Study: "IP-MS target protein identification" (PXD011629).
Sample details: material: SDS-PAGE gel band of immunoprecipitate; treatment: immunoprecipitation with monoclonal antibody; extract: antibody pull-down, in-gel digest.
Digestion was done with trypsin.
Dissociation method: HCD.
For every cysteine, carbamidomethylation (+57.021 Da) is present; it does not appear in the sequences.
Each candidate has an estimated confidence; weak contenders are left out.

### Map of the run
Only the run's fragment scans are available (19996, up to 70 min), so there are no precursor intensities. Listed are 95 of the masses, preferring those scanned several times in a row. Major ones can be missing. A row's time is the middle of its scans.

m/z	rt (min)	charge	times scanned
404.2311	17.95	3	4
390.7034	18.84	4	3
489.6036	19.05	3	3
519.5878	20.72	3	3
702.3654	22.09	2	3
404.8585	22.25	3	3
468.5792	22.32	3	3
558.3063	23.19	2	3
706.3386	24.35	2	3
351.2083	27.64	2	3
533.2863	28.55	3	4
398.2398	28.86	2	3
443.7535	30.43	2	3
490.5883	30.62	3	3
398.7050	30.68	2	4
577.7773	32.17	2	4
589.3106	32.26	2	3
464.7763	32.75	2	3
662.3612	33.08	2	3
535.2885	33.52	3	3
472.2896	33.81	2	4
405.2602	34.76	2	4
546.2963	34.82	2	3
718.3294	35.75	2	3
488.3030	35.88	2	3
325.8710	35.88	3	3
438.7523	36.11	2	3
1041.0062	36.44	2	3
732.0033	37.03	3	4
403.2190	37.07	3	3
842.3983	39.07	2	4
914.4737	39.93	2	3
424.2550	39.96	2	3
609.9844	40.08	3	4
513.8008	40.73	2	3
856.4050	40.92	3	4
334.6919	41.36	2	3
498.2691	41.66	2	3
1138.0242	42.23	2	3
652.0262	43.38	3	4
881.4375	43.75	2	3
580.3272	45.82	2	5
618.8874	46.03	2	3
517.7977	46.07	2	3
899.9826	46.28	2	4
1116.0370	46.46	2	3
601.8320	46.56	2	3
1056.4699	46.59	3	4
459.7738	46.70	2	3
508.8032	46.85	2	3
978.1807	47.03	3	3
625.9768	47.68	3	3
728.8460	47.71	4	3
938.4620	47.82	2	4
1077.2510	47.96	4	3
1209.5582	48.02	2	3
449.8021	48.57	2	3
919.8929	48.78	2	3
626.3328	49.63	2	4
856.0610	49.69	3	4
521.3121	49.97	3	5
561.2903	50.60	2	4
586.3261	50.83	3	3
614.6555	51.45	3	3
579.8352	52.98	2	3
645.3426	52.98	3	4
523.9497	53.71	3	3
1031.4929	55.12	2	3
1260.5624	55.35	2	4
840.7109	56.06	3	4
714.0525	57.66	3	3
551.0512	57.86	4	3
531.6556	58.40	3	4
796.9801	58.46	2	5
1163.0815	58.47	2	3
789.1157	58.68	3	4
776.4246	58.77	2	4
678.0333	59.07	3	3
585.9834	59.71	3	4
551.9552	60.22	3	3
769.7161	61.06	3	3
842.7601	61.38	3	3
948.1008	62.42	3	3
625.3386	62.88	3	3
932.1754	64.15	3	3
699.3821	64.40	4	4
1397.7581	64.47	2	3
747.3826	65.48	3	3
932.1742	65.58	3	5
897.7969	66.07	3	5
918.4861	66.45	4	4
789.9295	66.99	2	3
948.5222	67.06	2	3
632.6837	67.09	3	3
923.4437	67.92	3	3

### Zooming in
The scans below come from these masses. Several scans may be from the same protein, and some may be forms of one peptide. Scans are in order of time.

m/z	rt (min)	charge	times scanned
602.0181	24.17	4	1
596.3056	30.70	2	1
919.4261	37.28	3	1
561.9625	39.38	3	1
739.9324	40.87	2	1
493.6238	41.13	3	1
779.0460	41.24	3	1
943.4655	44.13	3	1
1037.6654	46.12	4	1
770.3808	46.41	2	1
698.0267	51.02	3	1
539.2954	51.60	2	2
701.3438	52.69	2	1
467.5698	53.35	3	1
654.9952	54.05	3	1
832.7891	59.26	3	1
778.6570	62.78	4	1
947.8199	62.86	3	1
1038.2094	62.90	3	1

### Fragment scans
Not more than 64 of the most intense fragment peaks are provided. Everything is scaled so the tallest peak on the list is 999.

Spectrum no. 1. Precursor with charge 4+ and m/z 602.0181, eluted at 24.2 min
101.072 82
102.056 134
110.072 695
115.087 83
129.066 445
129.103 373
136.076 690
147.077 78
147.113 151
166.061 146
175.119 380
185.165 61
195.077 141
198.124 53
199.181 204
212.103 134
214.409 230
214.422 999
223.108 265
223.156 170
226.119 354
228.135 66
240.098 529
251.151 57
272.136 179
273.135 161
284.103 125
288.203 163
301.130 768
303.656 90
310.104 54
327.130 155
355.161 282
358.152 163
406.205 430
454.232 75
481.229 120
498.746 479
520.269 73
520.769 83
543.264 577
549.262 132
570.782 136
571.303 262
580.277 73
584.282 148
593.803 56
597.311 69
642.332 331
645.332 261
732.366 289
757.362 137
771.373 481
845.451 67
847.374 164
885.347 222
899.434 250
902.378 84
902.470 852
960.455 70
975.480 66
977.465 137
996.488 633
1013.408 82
Candidate sequences:
1. EQSSYHGNQQSYPQEVHGSSR, high
Protein: Transcription factor 20 (TCF20, Q9UGU0, Homo sapiens)
Peaks accounted for:
mz,ion
101.072,Q immonium
102.056,a1
110.072,H immonium
136.076,Y immonium
175.119,y1
198.124,internal PQ-28
226.119,internal PQ
240.098,b2-18
272.136,y5^2
273.135,internal YH-28
301.130,internal YH
327.130,b3-18
355.161,internal PQE
358.152,internal YHG
406.205,y4
454.232,internal PQEV
498.746,y9^2
543.264,y5
580.277,y10^2
642.332,y6
771.373,y7
885.347,b8-18
899.434,y8
996.488,y9
1013.408,b9-18

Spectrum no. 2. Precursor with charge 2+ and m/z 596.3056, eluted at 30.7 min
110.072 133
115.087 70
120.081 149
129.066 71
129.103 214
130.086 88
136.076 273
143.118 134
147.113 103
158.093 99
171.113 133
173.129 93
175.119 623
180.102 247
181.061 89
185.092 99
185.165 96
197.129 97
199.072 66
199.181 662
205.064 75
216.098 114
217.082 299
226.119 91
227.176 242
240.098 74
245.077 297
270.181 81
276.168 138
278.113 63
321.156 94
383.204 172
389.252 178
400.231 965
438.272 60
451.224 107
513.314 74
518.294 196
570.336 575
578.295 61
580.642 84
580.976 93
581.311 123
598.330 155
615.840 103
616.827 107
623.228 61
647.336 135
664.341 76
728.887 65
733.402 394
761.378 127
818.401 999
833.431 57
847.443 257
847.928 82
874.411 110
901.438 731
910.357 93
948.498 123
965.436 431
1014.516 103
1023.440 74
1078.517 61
Candidate sequences:
1. ILM[Oxidation]GNEELTR, very high
Protein: THO complex subunit 1 (THOC1, Q96FV9, Homo sapiens)
Peaks accounted for:
mz,ion
158.093,y1-17
175.119,y1
199.181,a2
227.176,b2
276.168,y2
389.252,y3
518.294,y4
647.336,y5
761.378,y6
818.401,y7
901.438,y8-64
965.436,y8
1014.516,y9-64
1078.517,y9
Another precursor seems to contribute: DETNYGIPQR, 2+, precursor 596.78. Ions: b2 245.077, y3 400.231, y4 513.314, y5 570.336, b5 623.228, y6 733.402, y7 847.443

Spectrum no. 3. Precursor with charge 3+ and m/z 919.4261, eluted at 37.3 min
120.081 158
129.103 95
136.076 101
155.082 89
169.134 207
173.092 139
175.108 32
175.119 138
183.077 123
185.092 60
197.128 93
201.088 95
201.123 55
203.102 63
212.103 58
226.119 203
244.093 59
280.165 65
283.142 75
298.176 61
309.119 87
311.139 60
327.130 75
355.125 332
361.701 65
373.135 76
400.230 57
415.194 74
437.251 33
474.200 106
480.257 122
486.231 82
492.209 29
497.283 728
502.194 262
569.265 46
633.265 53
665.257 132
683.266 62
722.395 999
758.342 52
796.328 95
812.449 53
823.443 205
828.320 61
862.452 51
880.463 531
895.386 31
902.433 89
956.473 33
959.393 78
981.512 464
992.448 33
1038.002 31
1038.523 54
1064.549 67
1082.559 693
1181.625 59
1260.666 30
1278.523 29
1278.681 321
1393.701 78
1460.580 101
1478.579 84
Candidate sequences:
1. EAGDFYYM[Oxidation]AGNKDPVTTGTPQPPQR, very high
Protein: Transcription factor 20 (TCF20, Q9UGU0, Homo sapiens)
Peaks accounted for:
mz,ion
120.081,F immonium
136.076,Y immonium
169.134,internal PV-28
173.092,a2
175.108,internal TT-28
175.119,y1
183.077,b2-18
185.092,internal TT-18
197.128,internal PV
201.088,b2
201.123,internal VT
203.102,internal TT
226.119,internal PQ
244.093,internal AGD
280.165,internal PVT-18
283.142,internal FY-28
298.176,internal PVT
311.139,internal FY
355.125,b4-18
361.701,y6^2
373.135,b4
400.230,y3
415.194,internal GNKD
474.200,internal FYY
480.257,y4-17
497.283,y4
502.194,b5-18
665.257,b6-18
683.266,b6
722.395,y6
823.443,y7
828.320,b7-18
862.452,y8-18
880.463,y8
981.512,y9
1064.549,y10-18
1082.559,y10
1181.625,y11
1260.666,y12-18
1278.681,y12
1393.701,y13
1460.580,b13-18
1478.579,b13

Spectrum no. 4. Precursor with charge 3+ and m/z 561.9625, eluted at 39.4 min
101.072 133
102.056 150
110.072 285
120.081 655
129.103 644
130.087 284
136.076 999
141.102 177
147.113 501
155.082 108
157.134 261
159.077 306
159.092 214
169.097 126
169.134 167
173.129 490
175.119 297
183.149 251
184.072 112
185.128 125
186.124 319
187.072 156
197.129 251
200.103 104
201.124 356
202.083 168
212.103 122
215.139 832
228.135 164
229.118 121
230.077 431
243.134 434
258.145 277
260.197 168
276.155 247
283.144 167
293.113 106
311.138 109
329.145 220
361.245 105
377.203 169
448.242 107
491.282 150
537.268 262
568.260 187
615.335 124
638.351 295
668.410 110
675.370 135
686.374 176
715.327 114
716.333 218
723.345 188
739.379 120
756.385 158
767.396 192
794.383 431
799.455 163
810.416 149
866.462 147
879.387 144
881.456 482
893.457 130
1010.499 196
Candidate sequences:
1. LAQM[Oxidation]HLDALNLATEK, high
Protein: Transmembrane protein 161B (TMEM161B, Q8NDZ6, Homo sapiens)
Peaks accounted for:
mz,ion
101.072,Q immonium
102.056,E immonium
110.072,H immonium
129.103,y1-18
130.087,y1-17
147.113,y1
157.134,a2
185.128,b2
258.145,y2-18
276.155,y2
377.203,y3
448.242,y4
675.370,y6
Another precursor seems to contribute: NVQAEEM[Oxidation]VEFSSGLK, 3+, precursor 561.93. Ions: y2 260.197, y5 491.282, y6 638.351, y7 767.396, y8 866.462

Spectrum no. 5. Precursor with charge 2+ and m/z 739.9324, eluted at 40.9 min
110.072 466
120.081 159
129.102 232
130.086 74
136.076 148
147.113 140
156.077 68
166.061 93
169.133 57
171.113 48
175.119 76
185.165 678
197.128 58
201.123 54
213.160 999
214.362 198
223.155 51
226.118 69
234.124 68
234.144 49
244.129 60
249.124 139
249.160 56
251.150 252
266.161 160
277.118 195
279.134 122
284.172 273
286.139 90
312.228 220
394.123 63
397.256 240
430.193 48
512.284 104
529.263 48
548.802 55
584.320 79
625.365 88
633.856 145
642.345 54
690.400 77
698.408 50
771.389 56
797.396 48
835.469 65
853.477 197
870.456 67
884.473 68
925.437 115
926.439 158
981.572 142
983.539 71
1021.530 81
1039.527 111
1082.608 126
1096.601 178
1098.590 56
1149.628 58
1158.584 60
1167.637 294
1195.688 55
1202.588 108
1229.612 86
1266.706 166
Candidate sequences:
1. VLVADKDLLDLHK, very high
Protein: Acidic fibroblast growth factor intracellular-binding protein (FIBP, O43427, Homo sapiens)
Peaks accounted for:
mz,ion
110.072,H immonium
129.102,y1-18
130.086,y1-17
147.113,y1
171.113,internal VA
185.165,a2
213.160,b2
223.155,internal LH-28
244.129,internal DK
251.150,internal LH
266.161,y2-18
284.172,y2
286.139,internal VAD
312.228,b3
397.256,y3
430.193,internal ADKD
512.284,y4
548.802,y9^2
584.320,y10^2
625.365,y5
633.856,y11^2
690.400,y12^2
835.469,y7-18
853.477,y7
981.572,y8
1082.608,b10
1096.601,y9
1149.628,y10-18
1167.637,y10
1195.688,b11
1266.706,y11

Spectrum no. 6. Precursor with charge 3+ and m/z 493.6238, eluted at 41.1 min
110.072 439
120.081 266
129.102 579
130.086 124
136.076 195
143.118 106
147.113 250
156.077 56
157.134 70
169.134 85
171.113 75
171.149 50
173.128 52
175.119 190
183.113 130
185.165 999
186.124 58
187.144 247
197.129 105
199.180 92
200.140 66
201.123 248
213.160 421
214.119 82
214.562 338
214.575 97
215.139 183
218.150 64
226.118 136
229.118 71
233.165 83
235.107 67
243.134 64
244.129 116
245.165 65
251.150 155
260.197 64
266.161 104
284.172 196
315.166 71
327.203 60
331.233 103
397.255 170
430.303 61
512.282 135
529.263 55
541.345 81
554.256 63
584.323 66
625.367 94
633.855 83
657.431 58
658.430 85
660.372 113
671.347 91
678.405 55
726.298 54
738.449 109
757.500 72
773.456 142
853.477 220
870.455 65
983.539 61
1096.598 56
Same neutral mass as scan 5, in a different charge state and at about the same time. The peaks in common include scan 5's y2, y3, y4, y5, y7, y9, y10^2 and y11^2.
Candidate sequences:
1. VLVADKDLLDLHK, very high
Protein: Acidic fibroblast growth factor intracellular-binding protein (FIBP, O43427, Homo sapiens)
Peaks accounted for:
mz,ion
110.072,H immonium
129.102,y1-18
130.086,y1-17
147.113,y1
185.165,a2
213.160,b2
266.161,y2-18
284.172,y2
315.166,internal ADK
397.255,y3
512.282,y4
584.323,y10^2
625.367,y5
633.855,y11^2
738.449,y6
853.477,y7
1096.598,y9

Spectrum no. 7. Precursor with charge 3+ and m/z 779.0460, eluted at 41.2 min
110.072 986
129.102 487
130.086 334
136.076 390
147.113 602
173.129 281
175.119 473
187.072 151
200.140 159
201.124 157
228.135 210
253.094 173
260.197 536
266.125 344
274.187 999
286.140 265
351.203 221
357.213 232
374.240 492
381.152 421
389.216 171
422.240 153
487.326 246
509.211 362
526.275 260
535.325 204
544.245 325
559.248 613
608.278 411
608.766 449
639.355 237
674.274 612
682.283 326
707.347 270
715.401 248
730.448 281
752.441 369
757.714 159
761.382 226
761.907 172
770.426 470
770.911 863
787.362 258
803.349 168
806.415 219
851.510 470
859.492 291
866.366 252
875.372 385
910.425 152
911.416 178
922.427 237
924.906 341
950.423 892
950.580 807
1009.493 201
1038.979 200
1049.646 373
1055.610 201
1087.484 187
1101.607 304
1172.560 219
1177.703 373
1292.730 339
Candidate sequences:
1. TREGN[Deamidated]DLYHEM[Oxidation]IESGVINLK, high
Protein: ATP synthase F(1) complex subunit beta, mitochondrial (ATP5F1B, P06576, Homo sapiens)
Peaks accounted for:
mz,ion
110.072,H immonium
129.102,y1-18
130.086,y1-17
136.076,Y immonium
147.113,y1
187.072,internal EG
200.140,internal IN-28
228.135,internal IN
260.197,y2
357.213,y3-17
374.240,y3
487.326,y4
544.245,b9^2
559.248,b5
608.766,b10^2
674.274,b6
682.283,b11^2
730.448,y7
757.714,p-64^3
787.362,b7
803.349,b13^2
859.492,y8
866.366,b15-18^2
875.372,b15^2
922.427,a8
924.906,b16^2
950.423,b8
1055.610,y10-64
1087.484,b9
1101.607,y10-18

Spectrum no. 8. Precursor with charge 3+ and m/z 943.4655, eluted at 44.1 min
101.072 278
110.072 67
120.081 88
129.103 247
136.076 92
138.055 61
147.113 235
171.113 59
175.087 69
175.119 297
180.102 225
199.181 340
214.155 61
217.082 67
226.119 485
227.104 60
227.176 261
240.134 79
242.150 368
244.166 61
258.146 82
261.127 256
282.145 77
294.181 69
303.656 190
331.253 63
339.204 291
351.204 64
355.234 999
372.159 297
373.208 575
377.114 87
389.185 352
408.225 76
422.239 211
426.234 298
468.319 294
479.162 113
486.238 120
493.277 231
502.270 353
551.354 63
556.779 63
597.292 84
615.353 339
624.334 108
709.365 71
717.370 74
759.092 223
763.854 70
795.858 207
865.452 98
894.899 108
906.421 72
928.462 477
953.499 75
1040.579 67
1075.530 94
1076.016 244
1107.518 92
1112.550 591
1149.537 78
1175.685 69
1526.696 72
Candidate sequences:
1. ILQLM[Oxidation]PQLSPTPSMM[Dioxidation]PSPNSHAAGFK, low
2. ILQLM[Oxidation]PQLSPTPSM[Dioxidation]MPSPNSHAAGFK, low
Protein: Transcription factor 20 (TCF20, Q9UGU0, Homo sapiens)
Fragments explained for the first candidate:
mz,ion
101.072,Q immonium
110.072,H immonium
120.081,F immonium
129.103,y1-18
147.113,y1
199.181,a2
214.155,internal LQ-28
226.119,internal PQ
227.176,b2
242.150,internal LQ
261.127,internal LM[Oxidation]
282.145,internal PSP
294.181,y2
339.204,internal PQL
351.204,y3
355.234,b3
389.185,internal QLM[Oxidation]
422.239,y4
426.234,internal PQLS
468.319,b4
479.162,internal PSMM[Dioxidation]
486.238,internal QLM[Oxidation]P
493.277,y5
502.270,internal LQLM[Oxidation]
551.354,b5-64
556.779,y11^2
615.353,b5
624.334,internal PQLSPT
717.370,y7
795.858,y15^2
894.899,y17^2
928.462,y9
1040.579,b9
1107.518,y21^2
1112.550,y11

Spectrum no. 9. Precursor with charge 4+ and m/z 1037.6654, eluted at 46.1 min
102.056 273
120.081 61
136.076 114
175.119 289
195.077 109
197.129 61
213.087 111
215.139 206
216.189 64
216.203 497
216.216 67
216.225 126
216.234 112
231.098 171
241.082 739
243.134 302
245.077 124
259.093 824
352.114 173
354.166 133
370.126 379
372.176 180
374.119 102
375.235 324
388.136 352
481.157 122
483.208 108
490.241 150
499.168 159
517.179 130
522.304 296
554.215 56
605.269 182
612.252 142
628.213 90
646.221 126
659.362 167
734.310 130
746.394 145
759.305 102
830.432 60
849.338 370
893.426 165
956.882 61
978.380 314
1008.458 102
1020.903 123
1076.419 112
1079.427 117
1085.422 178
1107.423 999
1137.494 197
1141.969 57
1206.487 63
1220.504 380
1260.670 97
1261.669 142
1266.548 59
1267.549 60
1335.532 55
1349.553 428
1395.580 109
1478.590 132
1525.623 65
Candidate sequences:
1. GRFEDEDEELEEEEELEEEEEEEEEDM[Oxidation]SHFSLR, very high
Protein: Polycomb group RING finger protein 6 (PCGF6, Q9BYE7, Homo sapiens)
Peaks accounted for:
mz,ion
102.056,E immonium
120.081,F immonium
175.119,y1
215.139,internal EL-28
231.098,internal EE-28
241.082,internal EE-18
243.134,internal EL
245.077,internal ED
259.093,internal EE
354.166,internal EEL-18
370.126,internal EEE-18
372.176,internal EEL
374.119,internal EDE
375.235,y3
388.136,internal EEE
490.241,b4
517.179,internal EEEE
522.304,y4
554.215,b9^2
605.269,b5
659.362,y5
734.310,b6
746.394,y6
849.338,b7
893.426,y7
978.380,b8
1008.458,y8
1020.903,y16^2
1076.419,y17-18^2
1079.427,a9
1085.422,y17^2
1107.423,b9
1137.494,y9
1141.969,y18^2
1206.487,y19^2
1220.504,b10
1266.548,y10
1267.549,y10 M+1
1335.532,y21^2
1349.553,b11
1395.580,y11
1478.590,b12

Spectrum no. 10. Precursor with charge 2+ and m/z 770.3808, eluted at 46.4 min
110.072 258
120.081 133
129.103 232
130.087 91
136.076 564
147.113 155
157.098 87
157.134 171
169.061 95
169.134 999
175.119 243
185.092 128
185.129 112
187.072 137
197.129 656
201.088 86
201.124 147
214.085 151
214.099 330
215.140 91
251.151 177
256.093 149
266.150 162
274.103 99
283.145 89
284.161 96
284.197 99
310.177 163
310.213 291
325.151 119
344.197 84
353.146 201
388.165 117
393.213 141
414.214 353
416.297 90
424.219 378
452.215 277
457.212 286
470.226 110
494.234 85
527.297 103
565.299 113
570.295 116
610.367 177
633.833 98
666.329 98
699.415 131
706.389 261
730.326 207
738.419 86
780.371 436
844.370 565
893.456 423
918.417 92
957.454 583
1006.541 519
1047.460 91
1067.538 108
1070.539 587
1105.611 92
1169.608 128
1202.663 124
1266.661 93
Candidate sequences:
1. EGSPVLLNCLM[Oxidation]YK, very high
Protein: Dolichyl-diphosphooligosaccharide--protein glycosyltransferase subunit STT3A (STT3A, P46977, Homo sapiens)
Peaks accounted for:
mz,ion
129.103,y1-18
130.087,y1-17
136.076,Y immonium
147.113,y1
169.061,b2-18
187.072,b2
256.093,b3-18
266.150,internal SPV-18
274.103,b3
284.161,internal SPV
310.177,y2
310.213,internal PVL
353.146,b4-18
388.165,internal LNC
393.213,y3-64
452.215,b5-18
457.212,y3
470.226,b5
565.299,b6-18
570.295,y4
633.833,y10^2
666.329,y5-64
730.326,y5
780.371,y6-64
844.370,y6
893.456,y7-64
957.454,y7
1006.541,y8-64
1070.539,y8
1105.611,y9-64
1169.608,y9
1202.663,y10-64
1266.661,y10

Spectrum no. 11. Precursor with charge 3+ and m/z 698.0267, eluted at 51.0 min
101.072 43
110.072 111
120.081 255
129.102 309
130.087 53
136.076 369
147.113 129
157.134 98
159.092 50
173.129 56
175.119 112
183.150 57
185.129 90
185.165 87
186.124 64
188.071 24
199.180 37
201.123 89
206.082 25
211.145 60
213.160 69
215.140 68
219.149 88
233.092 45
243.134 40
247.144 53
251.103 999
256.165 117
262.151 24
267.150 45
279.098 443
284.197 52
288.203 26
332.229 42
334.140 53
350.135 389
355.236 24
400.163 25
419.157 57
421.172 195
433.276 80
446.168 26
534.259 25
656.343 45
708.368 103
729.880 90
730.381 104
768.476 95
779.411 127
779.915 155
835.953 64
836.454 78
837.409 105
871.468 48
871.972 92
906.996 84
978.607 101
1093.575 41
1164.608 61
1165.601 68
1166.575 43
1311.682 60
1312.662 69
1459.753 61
Candidate sequences:
1. DYAAIVFFANNRFETGKK as its M+1 isotope, very high
Protein: Acidic fibroblast growth factor intracellular-binding protein (FIBP, O43427, Homo sapiens)
Peaks accounted for:
mz,ion
120.081,F immonium
129.102,y1-18
130.087,y1-17
136.076,Y immonium
147.113,y1
157.134,internal AI-28
185.129,internal AI
185.165,internal IV-28
186.124,internal GK
213.160,internal IV
219.149,internal VF-28
247.144,internal VF
251.103,a2
256.165,internal AAI
279.098,b2
284.197,internal AIV
332.229,y3
350.135,b3
355.236,internal AAIV
421.172,b4
433.276,y4
534.259,b5
656.343,y11^2
729.880,y12^2
730.381,y12^2 M+1
779.411,y13^2
779.915,y13^2 M+1
835.953,y14^2
836.454,y14^2 M+1
871.468,y15^2
871.972,y15^2 M+1
906.996,y16^2
1093.575,y9
1164.608,y10
1311.682,y11

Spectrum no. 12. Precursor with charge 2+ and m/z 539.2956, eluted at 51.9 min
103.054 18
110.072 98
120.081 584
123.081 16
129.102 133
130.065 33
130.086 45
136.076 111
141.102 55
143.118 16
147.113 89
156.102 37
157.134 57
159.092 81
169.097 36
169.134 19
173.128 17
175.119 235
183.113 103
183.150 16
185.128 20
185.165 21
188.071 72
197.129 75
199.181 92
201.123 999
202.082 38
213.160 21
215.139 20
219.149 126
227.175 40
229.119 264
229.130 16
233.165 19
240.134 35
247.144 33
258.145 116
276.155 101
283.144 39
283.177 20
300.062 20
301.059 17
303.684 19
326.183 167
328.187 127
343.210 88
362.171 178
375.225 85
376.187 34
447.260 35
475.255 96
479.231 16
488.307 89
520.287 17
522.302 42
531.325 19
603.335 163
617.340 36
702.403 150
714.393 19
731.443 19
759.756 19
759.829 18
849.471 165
Candidate sequences:
1. DLFVDLVEK, very high
Protein: Acidic fibroblast growth factor intracellular-binding protein (FIBP, O43427, Homo sapiens)
Peaks accounted for:
mz,ion
120.081,F immonium
129.102,y1-18
130.086,y1-17
147.113,y1
185.165,internal LV-28
201.123,a2
213.160,internal LV
219.149,internal FV-28
229.119,b2
247.144,internal FV
258.145,y2-18
276.155,y2
328.187,internal VDL
362.171,internal FVD
375.225,y3
376.187,b3
447.260,a4
475.255,b4
488.307,y4
603.335,y5
702.403,y6
849.471,y7

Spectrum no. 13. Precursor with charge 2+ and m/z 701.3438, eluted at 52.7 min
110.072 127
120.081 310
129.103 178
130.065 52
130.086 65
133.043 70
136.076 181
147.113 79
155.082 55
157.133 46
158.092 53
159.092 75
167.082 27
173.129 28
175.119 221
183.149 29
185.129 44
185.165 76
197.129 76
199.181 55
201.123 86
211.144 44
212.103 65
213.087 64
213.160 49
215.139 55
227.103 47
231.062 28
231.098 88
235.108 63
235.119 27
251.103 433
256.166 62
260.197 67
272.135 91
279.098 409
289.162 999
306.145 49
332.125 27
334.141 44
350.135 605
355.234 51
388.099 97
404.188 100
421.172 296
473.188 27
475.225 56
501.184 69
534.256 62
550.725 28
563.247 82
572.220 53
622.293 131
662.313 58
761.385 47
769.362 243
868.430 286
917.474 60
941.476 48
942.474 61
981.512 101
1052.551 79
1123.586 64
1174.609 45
Candidate sequences:
1. DYAAIVFFAN[Deamidated]NR, very high
Protein: Acidic fibroblast growth factor intracellular-binding protein (FIBP, O43427, Homo sapiens)
Peaks accounted for:
mz,ion
120.081,F immonium
136.076,Y immonium
157.133,internal AI-28
158.092,y1-17
175.119,y1
185.129,internal AI
185.165,internal IV-28
213.160,internal IV
235.108,internal YA
251.103,a2
256.166,internal AAI
272.135,y2-17
279.098,b2
289.162,y2
306.145,internal YAA
332.125,b3-18
334.141,internal FAN[Deamidated]
350.135,b3
355.234,internal AAIV
404.188,y3
421.172,b4
475.225,y4
534.256,b5
622.293,y5
769.362,y6
868.430,y7
981.512,y8
1052.551,y9
1123.586,y10

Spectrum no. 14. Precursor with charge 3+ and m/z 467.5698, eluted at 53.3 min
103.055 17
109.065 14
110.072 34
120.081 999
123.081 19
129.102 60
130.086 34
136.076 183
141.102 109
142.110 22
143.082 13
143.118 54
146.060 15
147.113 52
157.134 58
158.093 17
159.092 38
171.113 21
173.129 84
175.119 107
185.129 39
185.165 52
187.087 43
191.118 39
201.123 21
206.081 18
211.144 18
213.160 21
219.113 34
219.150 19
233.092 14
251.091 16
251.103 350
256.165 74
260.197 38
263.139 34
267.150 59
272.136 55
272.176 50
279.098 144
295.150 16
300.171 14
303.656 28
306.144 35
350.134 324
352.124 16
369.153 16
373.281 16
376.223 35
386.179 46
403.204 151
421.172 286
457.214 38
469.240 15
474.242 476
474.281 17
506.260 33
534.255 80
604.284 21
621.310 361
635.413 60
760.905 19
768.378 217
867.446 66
Relative to scan 13, the neutral mass is about 0.99 Da lighter. The peaks in common include that scan's b2, b3, b4, b5 and y1. Shifted by that mass: that scan's y3 to 403.204, y4 to 474.242, y5 to 621.310, y6 to 768.378, y7 to 867.446.
Candidate sequences:
1. DYAAIVFFANNR, very high
Protein: Acidic fibroblast growth factor intracellular-binding protein (FIBP, O43427, Homo sapiens)
Peaks accounted for:
mz,ion
120.081,F immonium
136.076,Y immonium
143.082,internal AA
157.134,internal AI-28
158.093,y1-17
175.119,y1
185.129,internal AI
185.165,internal IV-28
191.118,internal FA-28
213.160,internal IV
219.113,internal FA
251.103,a2
256.165,internal AAI
272.136,y2-17
279.098,b2
306.144,internal YAA
350.134,b3
386.179,y3-17
403.204,y3
421.172,b4
457.214,y4-17
474.242,y4
506.260,a5
534.255,b5
604.284,y5-17
621.310,y5
768.378,y6
867.446,y7

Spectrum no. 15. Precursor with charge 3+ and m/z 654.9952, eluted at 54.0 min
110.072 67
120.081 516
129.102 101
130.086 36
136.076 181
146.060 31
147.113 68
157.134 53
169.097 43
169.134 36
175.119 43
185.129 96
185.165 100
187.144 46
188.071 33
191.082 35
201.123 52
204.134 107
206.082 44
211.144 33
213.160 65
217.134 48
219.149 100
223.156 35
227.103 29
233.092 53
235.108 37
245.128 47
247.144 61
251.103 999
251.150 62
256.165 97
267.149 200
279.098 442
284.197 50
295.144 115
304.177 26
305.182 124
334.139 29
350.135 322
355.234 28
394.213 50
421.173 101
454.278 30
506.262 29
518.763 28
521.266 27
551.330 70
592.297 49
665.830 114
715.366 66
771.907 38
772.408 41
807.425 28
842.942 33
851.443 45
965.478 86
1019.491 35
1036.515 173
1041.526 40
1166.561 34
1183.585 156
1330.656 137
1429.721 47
Against scan 14, this peptide measures about 562.28 Da heavier. The peaks in common include that scan's b2, b3 and b4. Shifted by that mass: that scan's y3 to 965.478 (y8 here), y4 to 1036.515 (y9 here), y5 to 1183.585 (y10 here), y6 to 1330.656 (y11 here), y7 to 1429.721 (y12 here).
Candidate sequences:
1. DYAAIVFFANNRFETGK, very high
Protein: Acidic fibroblast growth factor intracellular-binding protein (FIBP, O43427, Homo sapiens)
Peaks accounted for:
mz,ion
120.081,F immonium
129.102,y1-18
130.086,y1-17
136.076,Y immonium
147.113,y1
157.134,internal AI-28
185.129,internal AI
185.165,internal IV-28
204.134,y2
213.160,internal IV
219.149,internal VF-28
235.108,internal YA
247.144,internal VF
251.103,a2
256.165,internal AAI
267.149,internal FF-28
279.098,b2
284.197,internal AIV
295.144,internal FF
304.177,internal RF
305.182,y3
350.135,b3
355.234,internal AAIV
394.213,internal VFF
421.173,b4
518.763,y9^2
592.297,y10^2
665.830,y11^2
715.366,y12^2
771.907,y13^2
772.408,y13^2 M+1
807.425,y14^2
842.942,y15^2
851.443,y7
965.478,y8
1019.491,y9-17
1036.515,y9
1166.561,y10-17
1183.585,y10
1330.656,y11
1429.721,y12

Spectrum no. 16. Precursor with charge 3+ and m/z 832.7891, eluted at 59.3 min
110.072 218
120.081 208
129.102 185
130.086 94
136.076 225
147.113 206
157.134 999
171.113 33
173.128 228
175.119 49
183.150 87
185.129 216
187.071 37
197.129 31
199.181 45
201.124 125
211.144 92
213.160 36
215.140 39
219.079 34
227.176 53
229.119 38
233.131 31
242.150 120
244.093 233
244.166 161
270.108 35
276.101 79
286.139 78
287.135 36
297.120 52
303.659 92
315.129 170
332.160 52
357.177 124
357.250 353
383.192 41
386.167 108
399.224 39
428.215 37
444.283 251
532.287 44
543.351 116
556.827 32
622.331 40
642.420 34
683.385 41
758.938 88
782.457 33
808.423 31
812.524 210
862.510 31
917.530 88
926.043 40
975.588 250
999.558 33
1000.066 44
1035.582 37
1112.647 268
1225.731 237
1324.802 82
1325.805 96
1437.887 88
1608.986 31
Candidate sequences:
1. AIGDAAM[Oxidation]QDGLLVLHYGLVVSPLK, very high
Protein: Polycomb group RING finger protein 6 (PCGF6, Q9BYE7, Homo sapiens)
Peaks accounted for:
mz,ion
110.072,H immonium
129.102,y1-18
130.086,y1-17
136.076,Y immonium
147.113,y1
157.134,a2
171.113,internal IG
183.150,internal PL-28
185.129,b2
187.071,internal DA
199.181,internal LL-28
211.144,internal PL
213.160,internal LV
219.079,internal AM[Oxidation]
227.176,internal LL
242.150,b3
244.093,internal QD
276.101,internal M[Oxidation]Q
286.139,internal IGD
315.129,internal GDAA
357.177,b4
357.250,y3
399.224,internal DGLL
428.215,b5
444.283,y4
543.351,y5
556.827,y10^2
642.420,y6
812.524,y8
917.530,y17-17^2
926.043,y17^2
975.588,y9
999.558,y18^2
1000.066,y18^2 M+1
1112.647,y10
1225.731,y11
1324.802,y12
1325.805,y12 M+1
1437.887,y13

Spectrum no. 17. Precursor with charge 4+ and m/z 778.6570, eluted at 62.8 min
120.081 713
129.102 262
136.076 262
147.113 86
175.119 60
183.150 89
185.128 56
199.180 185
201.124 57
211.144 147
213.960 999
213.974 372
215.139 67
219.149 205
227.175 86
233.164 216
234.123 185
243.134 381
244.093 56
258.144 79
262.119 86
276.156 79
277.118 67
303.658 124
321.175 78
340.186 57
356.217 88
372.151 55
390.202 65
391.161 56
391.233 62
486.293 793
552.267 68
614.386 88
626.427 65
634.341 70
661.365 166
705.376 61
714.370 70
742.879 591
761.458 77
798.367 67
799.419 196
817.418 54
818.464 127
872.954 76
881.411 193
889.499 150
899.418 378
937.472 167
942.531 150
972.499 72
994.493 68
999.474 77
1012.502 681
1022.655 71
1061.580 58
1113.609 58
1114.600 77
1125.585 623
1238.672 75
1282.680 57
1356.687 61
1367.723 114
Candidate sequences:
1. IPPELDM[Oxidation]SLLLEFIGANEGTGHFKPLEK, very high
Protein: Polycomb group RING finger protein 6 (PCGF6, Q9BYE7, Homo sapiens)
Peaks accounted for:
mz,ion
120.081,F immonium
129.102,y1-18
147.113,y1
183.150,a2
199.180,internal LL-28
201.124,internal SL
211.144,b2
215.139,internal EL-28
227.175,internal LL
243.134,internal EL
244.093,internal NE
258.144,y2-18
276.156,y2
277.118,internal EF
340.186,internal PEL
356.217,internal LLE
372.151,internal GANE
390.202,internal LEF
486.293,y4
552.267,internal PPELD
614.386,y5
714.370,y13^2
742.879,y14^2
761.458,y6
799.419,y15^2
872.954,y16^2
881.411,b8-18
899.418,b8
937.472,y17^2
994.493,b9-18
1012.502,b9
1113.609,y10
1125.585,b10
1238.672,b11
1356.687,y12
1367.723,b12

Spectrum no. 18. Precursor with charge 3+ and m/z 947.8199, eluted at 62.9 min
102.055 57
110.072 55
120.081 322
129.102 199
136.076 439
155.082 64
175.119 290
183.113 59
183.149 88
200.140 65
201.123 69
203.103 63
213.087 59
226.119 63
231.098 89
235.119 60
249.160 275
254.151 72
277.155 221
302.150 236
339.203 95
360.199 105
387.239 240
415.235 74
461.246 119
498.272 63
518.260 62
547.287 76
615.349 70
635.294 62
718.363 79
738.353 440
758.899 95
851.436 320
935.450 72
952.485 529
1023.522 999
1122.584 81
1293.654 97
Candidate sequences:
1. FGPLQVLETYGLTEGNVATINYTGQR, high
Protein: Long-chain fatty acid transport protein 3 (SLC27A3, Q5K4L6, Homo sapiens)
Peaks accounted for:
mz,ion
102.055,E immonium
120.081,F immonium
136.076,Y immonium
155.082,internal GP
175.119,y1
203.103,internal ET-28
213.087,internal ET-18
231.098,internal ET
302.150,b3
339.203,internal PLQ
360.199,y3
387.239,a4
415.235,b4
461.246,y4
738.353,y6
851.436,y7
935.450,y8-17
952.485,y8
1023.522,y9
1122.584,y10
1293.654,y12

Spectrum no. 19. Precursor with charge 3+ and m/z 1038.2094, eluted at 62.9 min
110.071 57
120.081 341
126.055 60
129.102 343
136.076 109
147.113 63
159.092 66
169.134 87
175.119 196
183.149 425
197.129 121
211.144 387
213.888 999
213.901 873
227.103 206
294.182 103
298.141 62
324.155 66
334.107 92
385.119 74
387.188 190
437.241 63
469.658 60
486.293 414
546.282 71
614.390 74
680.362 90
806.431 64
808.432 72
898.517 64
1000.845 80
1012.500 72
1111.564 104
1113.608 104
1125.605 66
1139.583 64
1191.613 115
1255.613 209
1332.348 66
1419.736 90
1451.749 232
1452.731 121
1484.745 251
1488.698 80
Candidate sequences:
1. IPPELDM[Oxidation]SLLLEFIGANEGTGHFKPLEK as its M+1 isotope, high
Protein: Polycomb group RING finger protein 6 (PCGF6, Q9BYE7, Homo sapiens)
Peaks accounted for:
mz,ion
110.071,H immonium
120.081,F immonium
129.102,y1-18
147.113,y1
183.149,a2
211.144,b2
324.155,internal PPE
437.241,b4
486.293,y4
614.390,y5
898.517,y7
1012.500,b9
1113.608,y10
1484.745,y14

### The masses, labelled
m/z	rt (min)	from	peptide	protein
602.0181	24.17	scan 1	EQSSYHGNQQSYPQEVHGSSR	TCF20
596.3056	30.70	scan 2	ILM[Oxidation]GNEELTR	THOC1
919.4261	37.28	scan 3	EAGDFYYM[Oxidation]AGNKDPVTTGTPQPPQR	TCF20
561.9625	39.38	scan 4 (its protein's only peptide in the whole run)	LAQM[Oxidation]HLDALNLATEK	TMEM161B (rests on one peptide)
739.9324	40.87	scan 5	VLVADKDLLDLHK	FIBP
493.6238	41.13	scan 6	VLVADKDLLDLHK	FIBP
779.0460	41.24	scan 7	TREGN[Deamidated]DLYHEM[Oxidation]IESGVINLK	ATP5F1B
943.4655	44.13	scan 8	ILQLM[Oxidation]PQLSPTPSMM[Dioxidation]PSPNSHAAGFK (site uncertain)	TCF20
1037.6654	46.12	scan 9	GRFEDEDEELEEEEELEEEEEEEEEDM[Oxidation]SHFSLR	PCGF6
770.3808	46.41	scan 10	EGSPVLLNCLM[Oxidation]YK	STT3A
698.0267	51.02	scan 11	DYAAIVFFANNRFETGKK as its M+1 isotope	FIBP
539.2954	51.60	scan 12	DLFVDLVEK	FIBP
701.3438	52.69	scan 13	DYAAIVFFAN[Deamidated]NR	FIBP
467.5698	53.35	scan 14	DYAAIVFFANNR	FIBP
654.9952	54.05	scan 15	DYAAIVFFANNRFETGK	FIBP
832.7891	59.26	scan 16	AIGDAAM[Oxidation]QDGLLVLHYGLVVSPLK	PCGF6
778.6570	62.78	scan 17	IPPELDM[Oxidation]SLLLEFIGANEGTGHFKPLEK	PCGF6
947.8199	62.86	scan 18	FGPLQVLETYGLTEGNVATINYTGQR	SLC27A3
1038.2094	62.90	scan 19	IPPELDM[Oxidation]SLLLEFIGANEGTGHFKPLEK as its M+1 isotope	PCGF6

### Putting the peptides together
- Scans 1, 3 and 8: 3 peptides of Transcription factor 20 (TCF20, Q9UGU0, Homo sapiens). These scans cover residues 6-26, 85-109 and 411-436 of its 1960 residues.
- Scans 5, 6, 11, 12, 13, 14 and 15: 5 peptides of Acidic fibroblast growth factor intracellular-binding protein (FIBP, O43427, Homo sapiens). These scans cover residues 172-189, 246-258 and 301-309 of its 364 residues.
- Scans 9, 16, 17 and 19: 3 peptides of Polycomb group RING finger protein 6 (PCGF6, Q9BYE7, Homo sapiens). These scans cover residues 75-107, 247-274 and 325-348 of its 350 residues.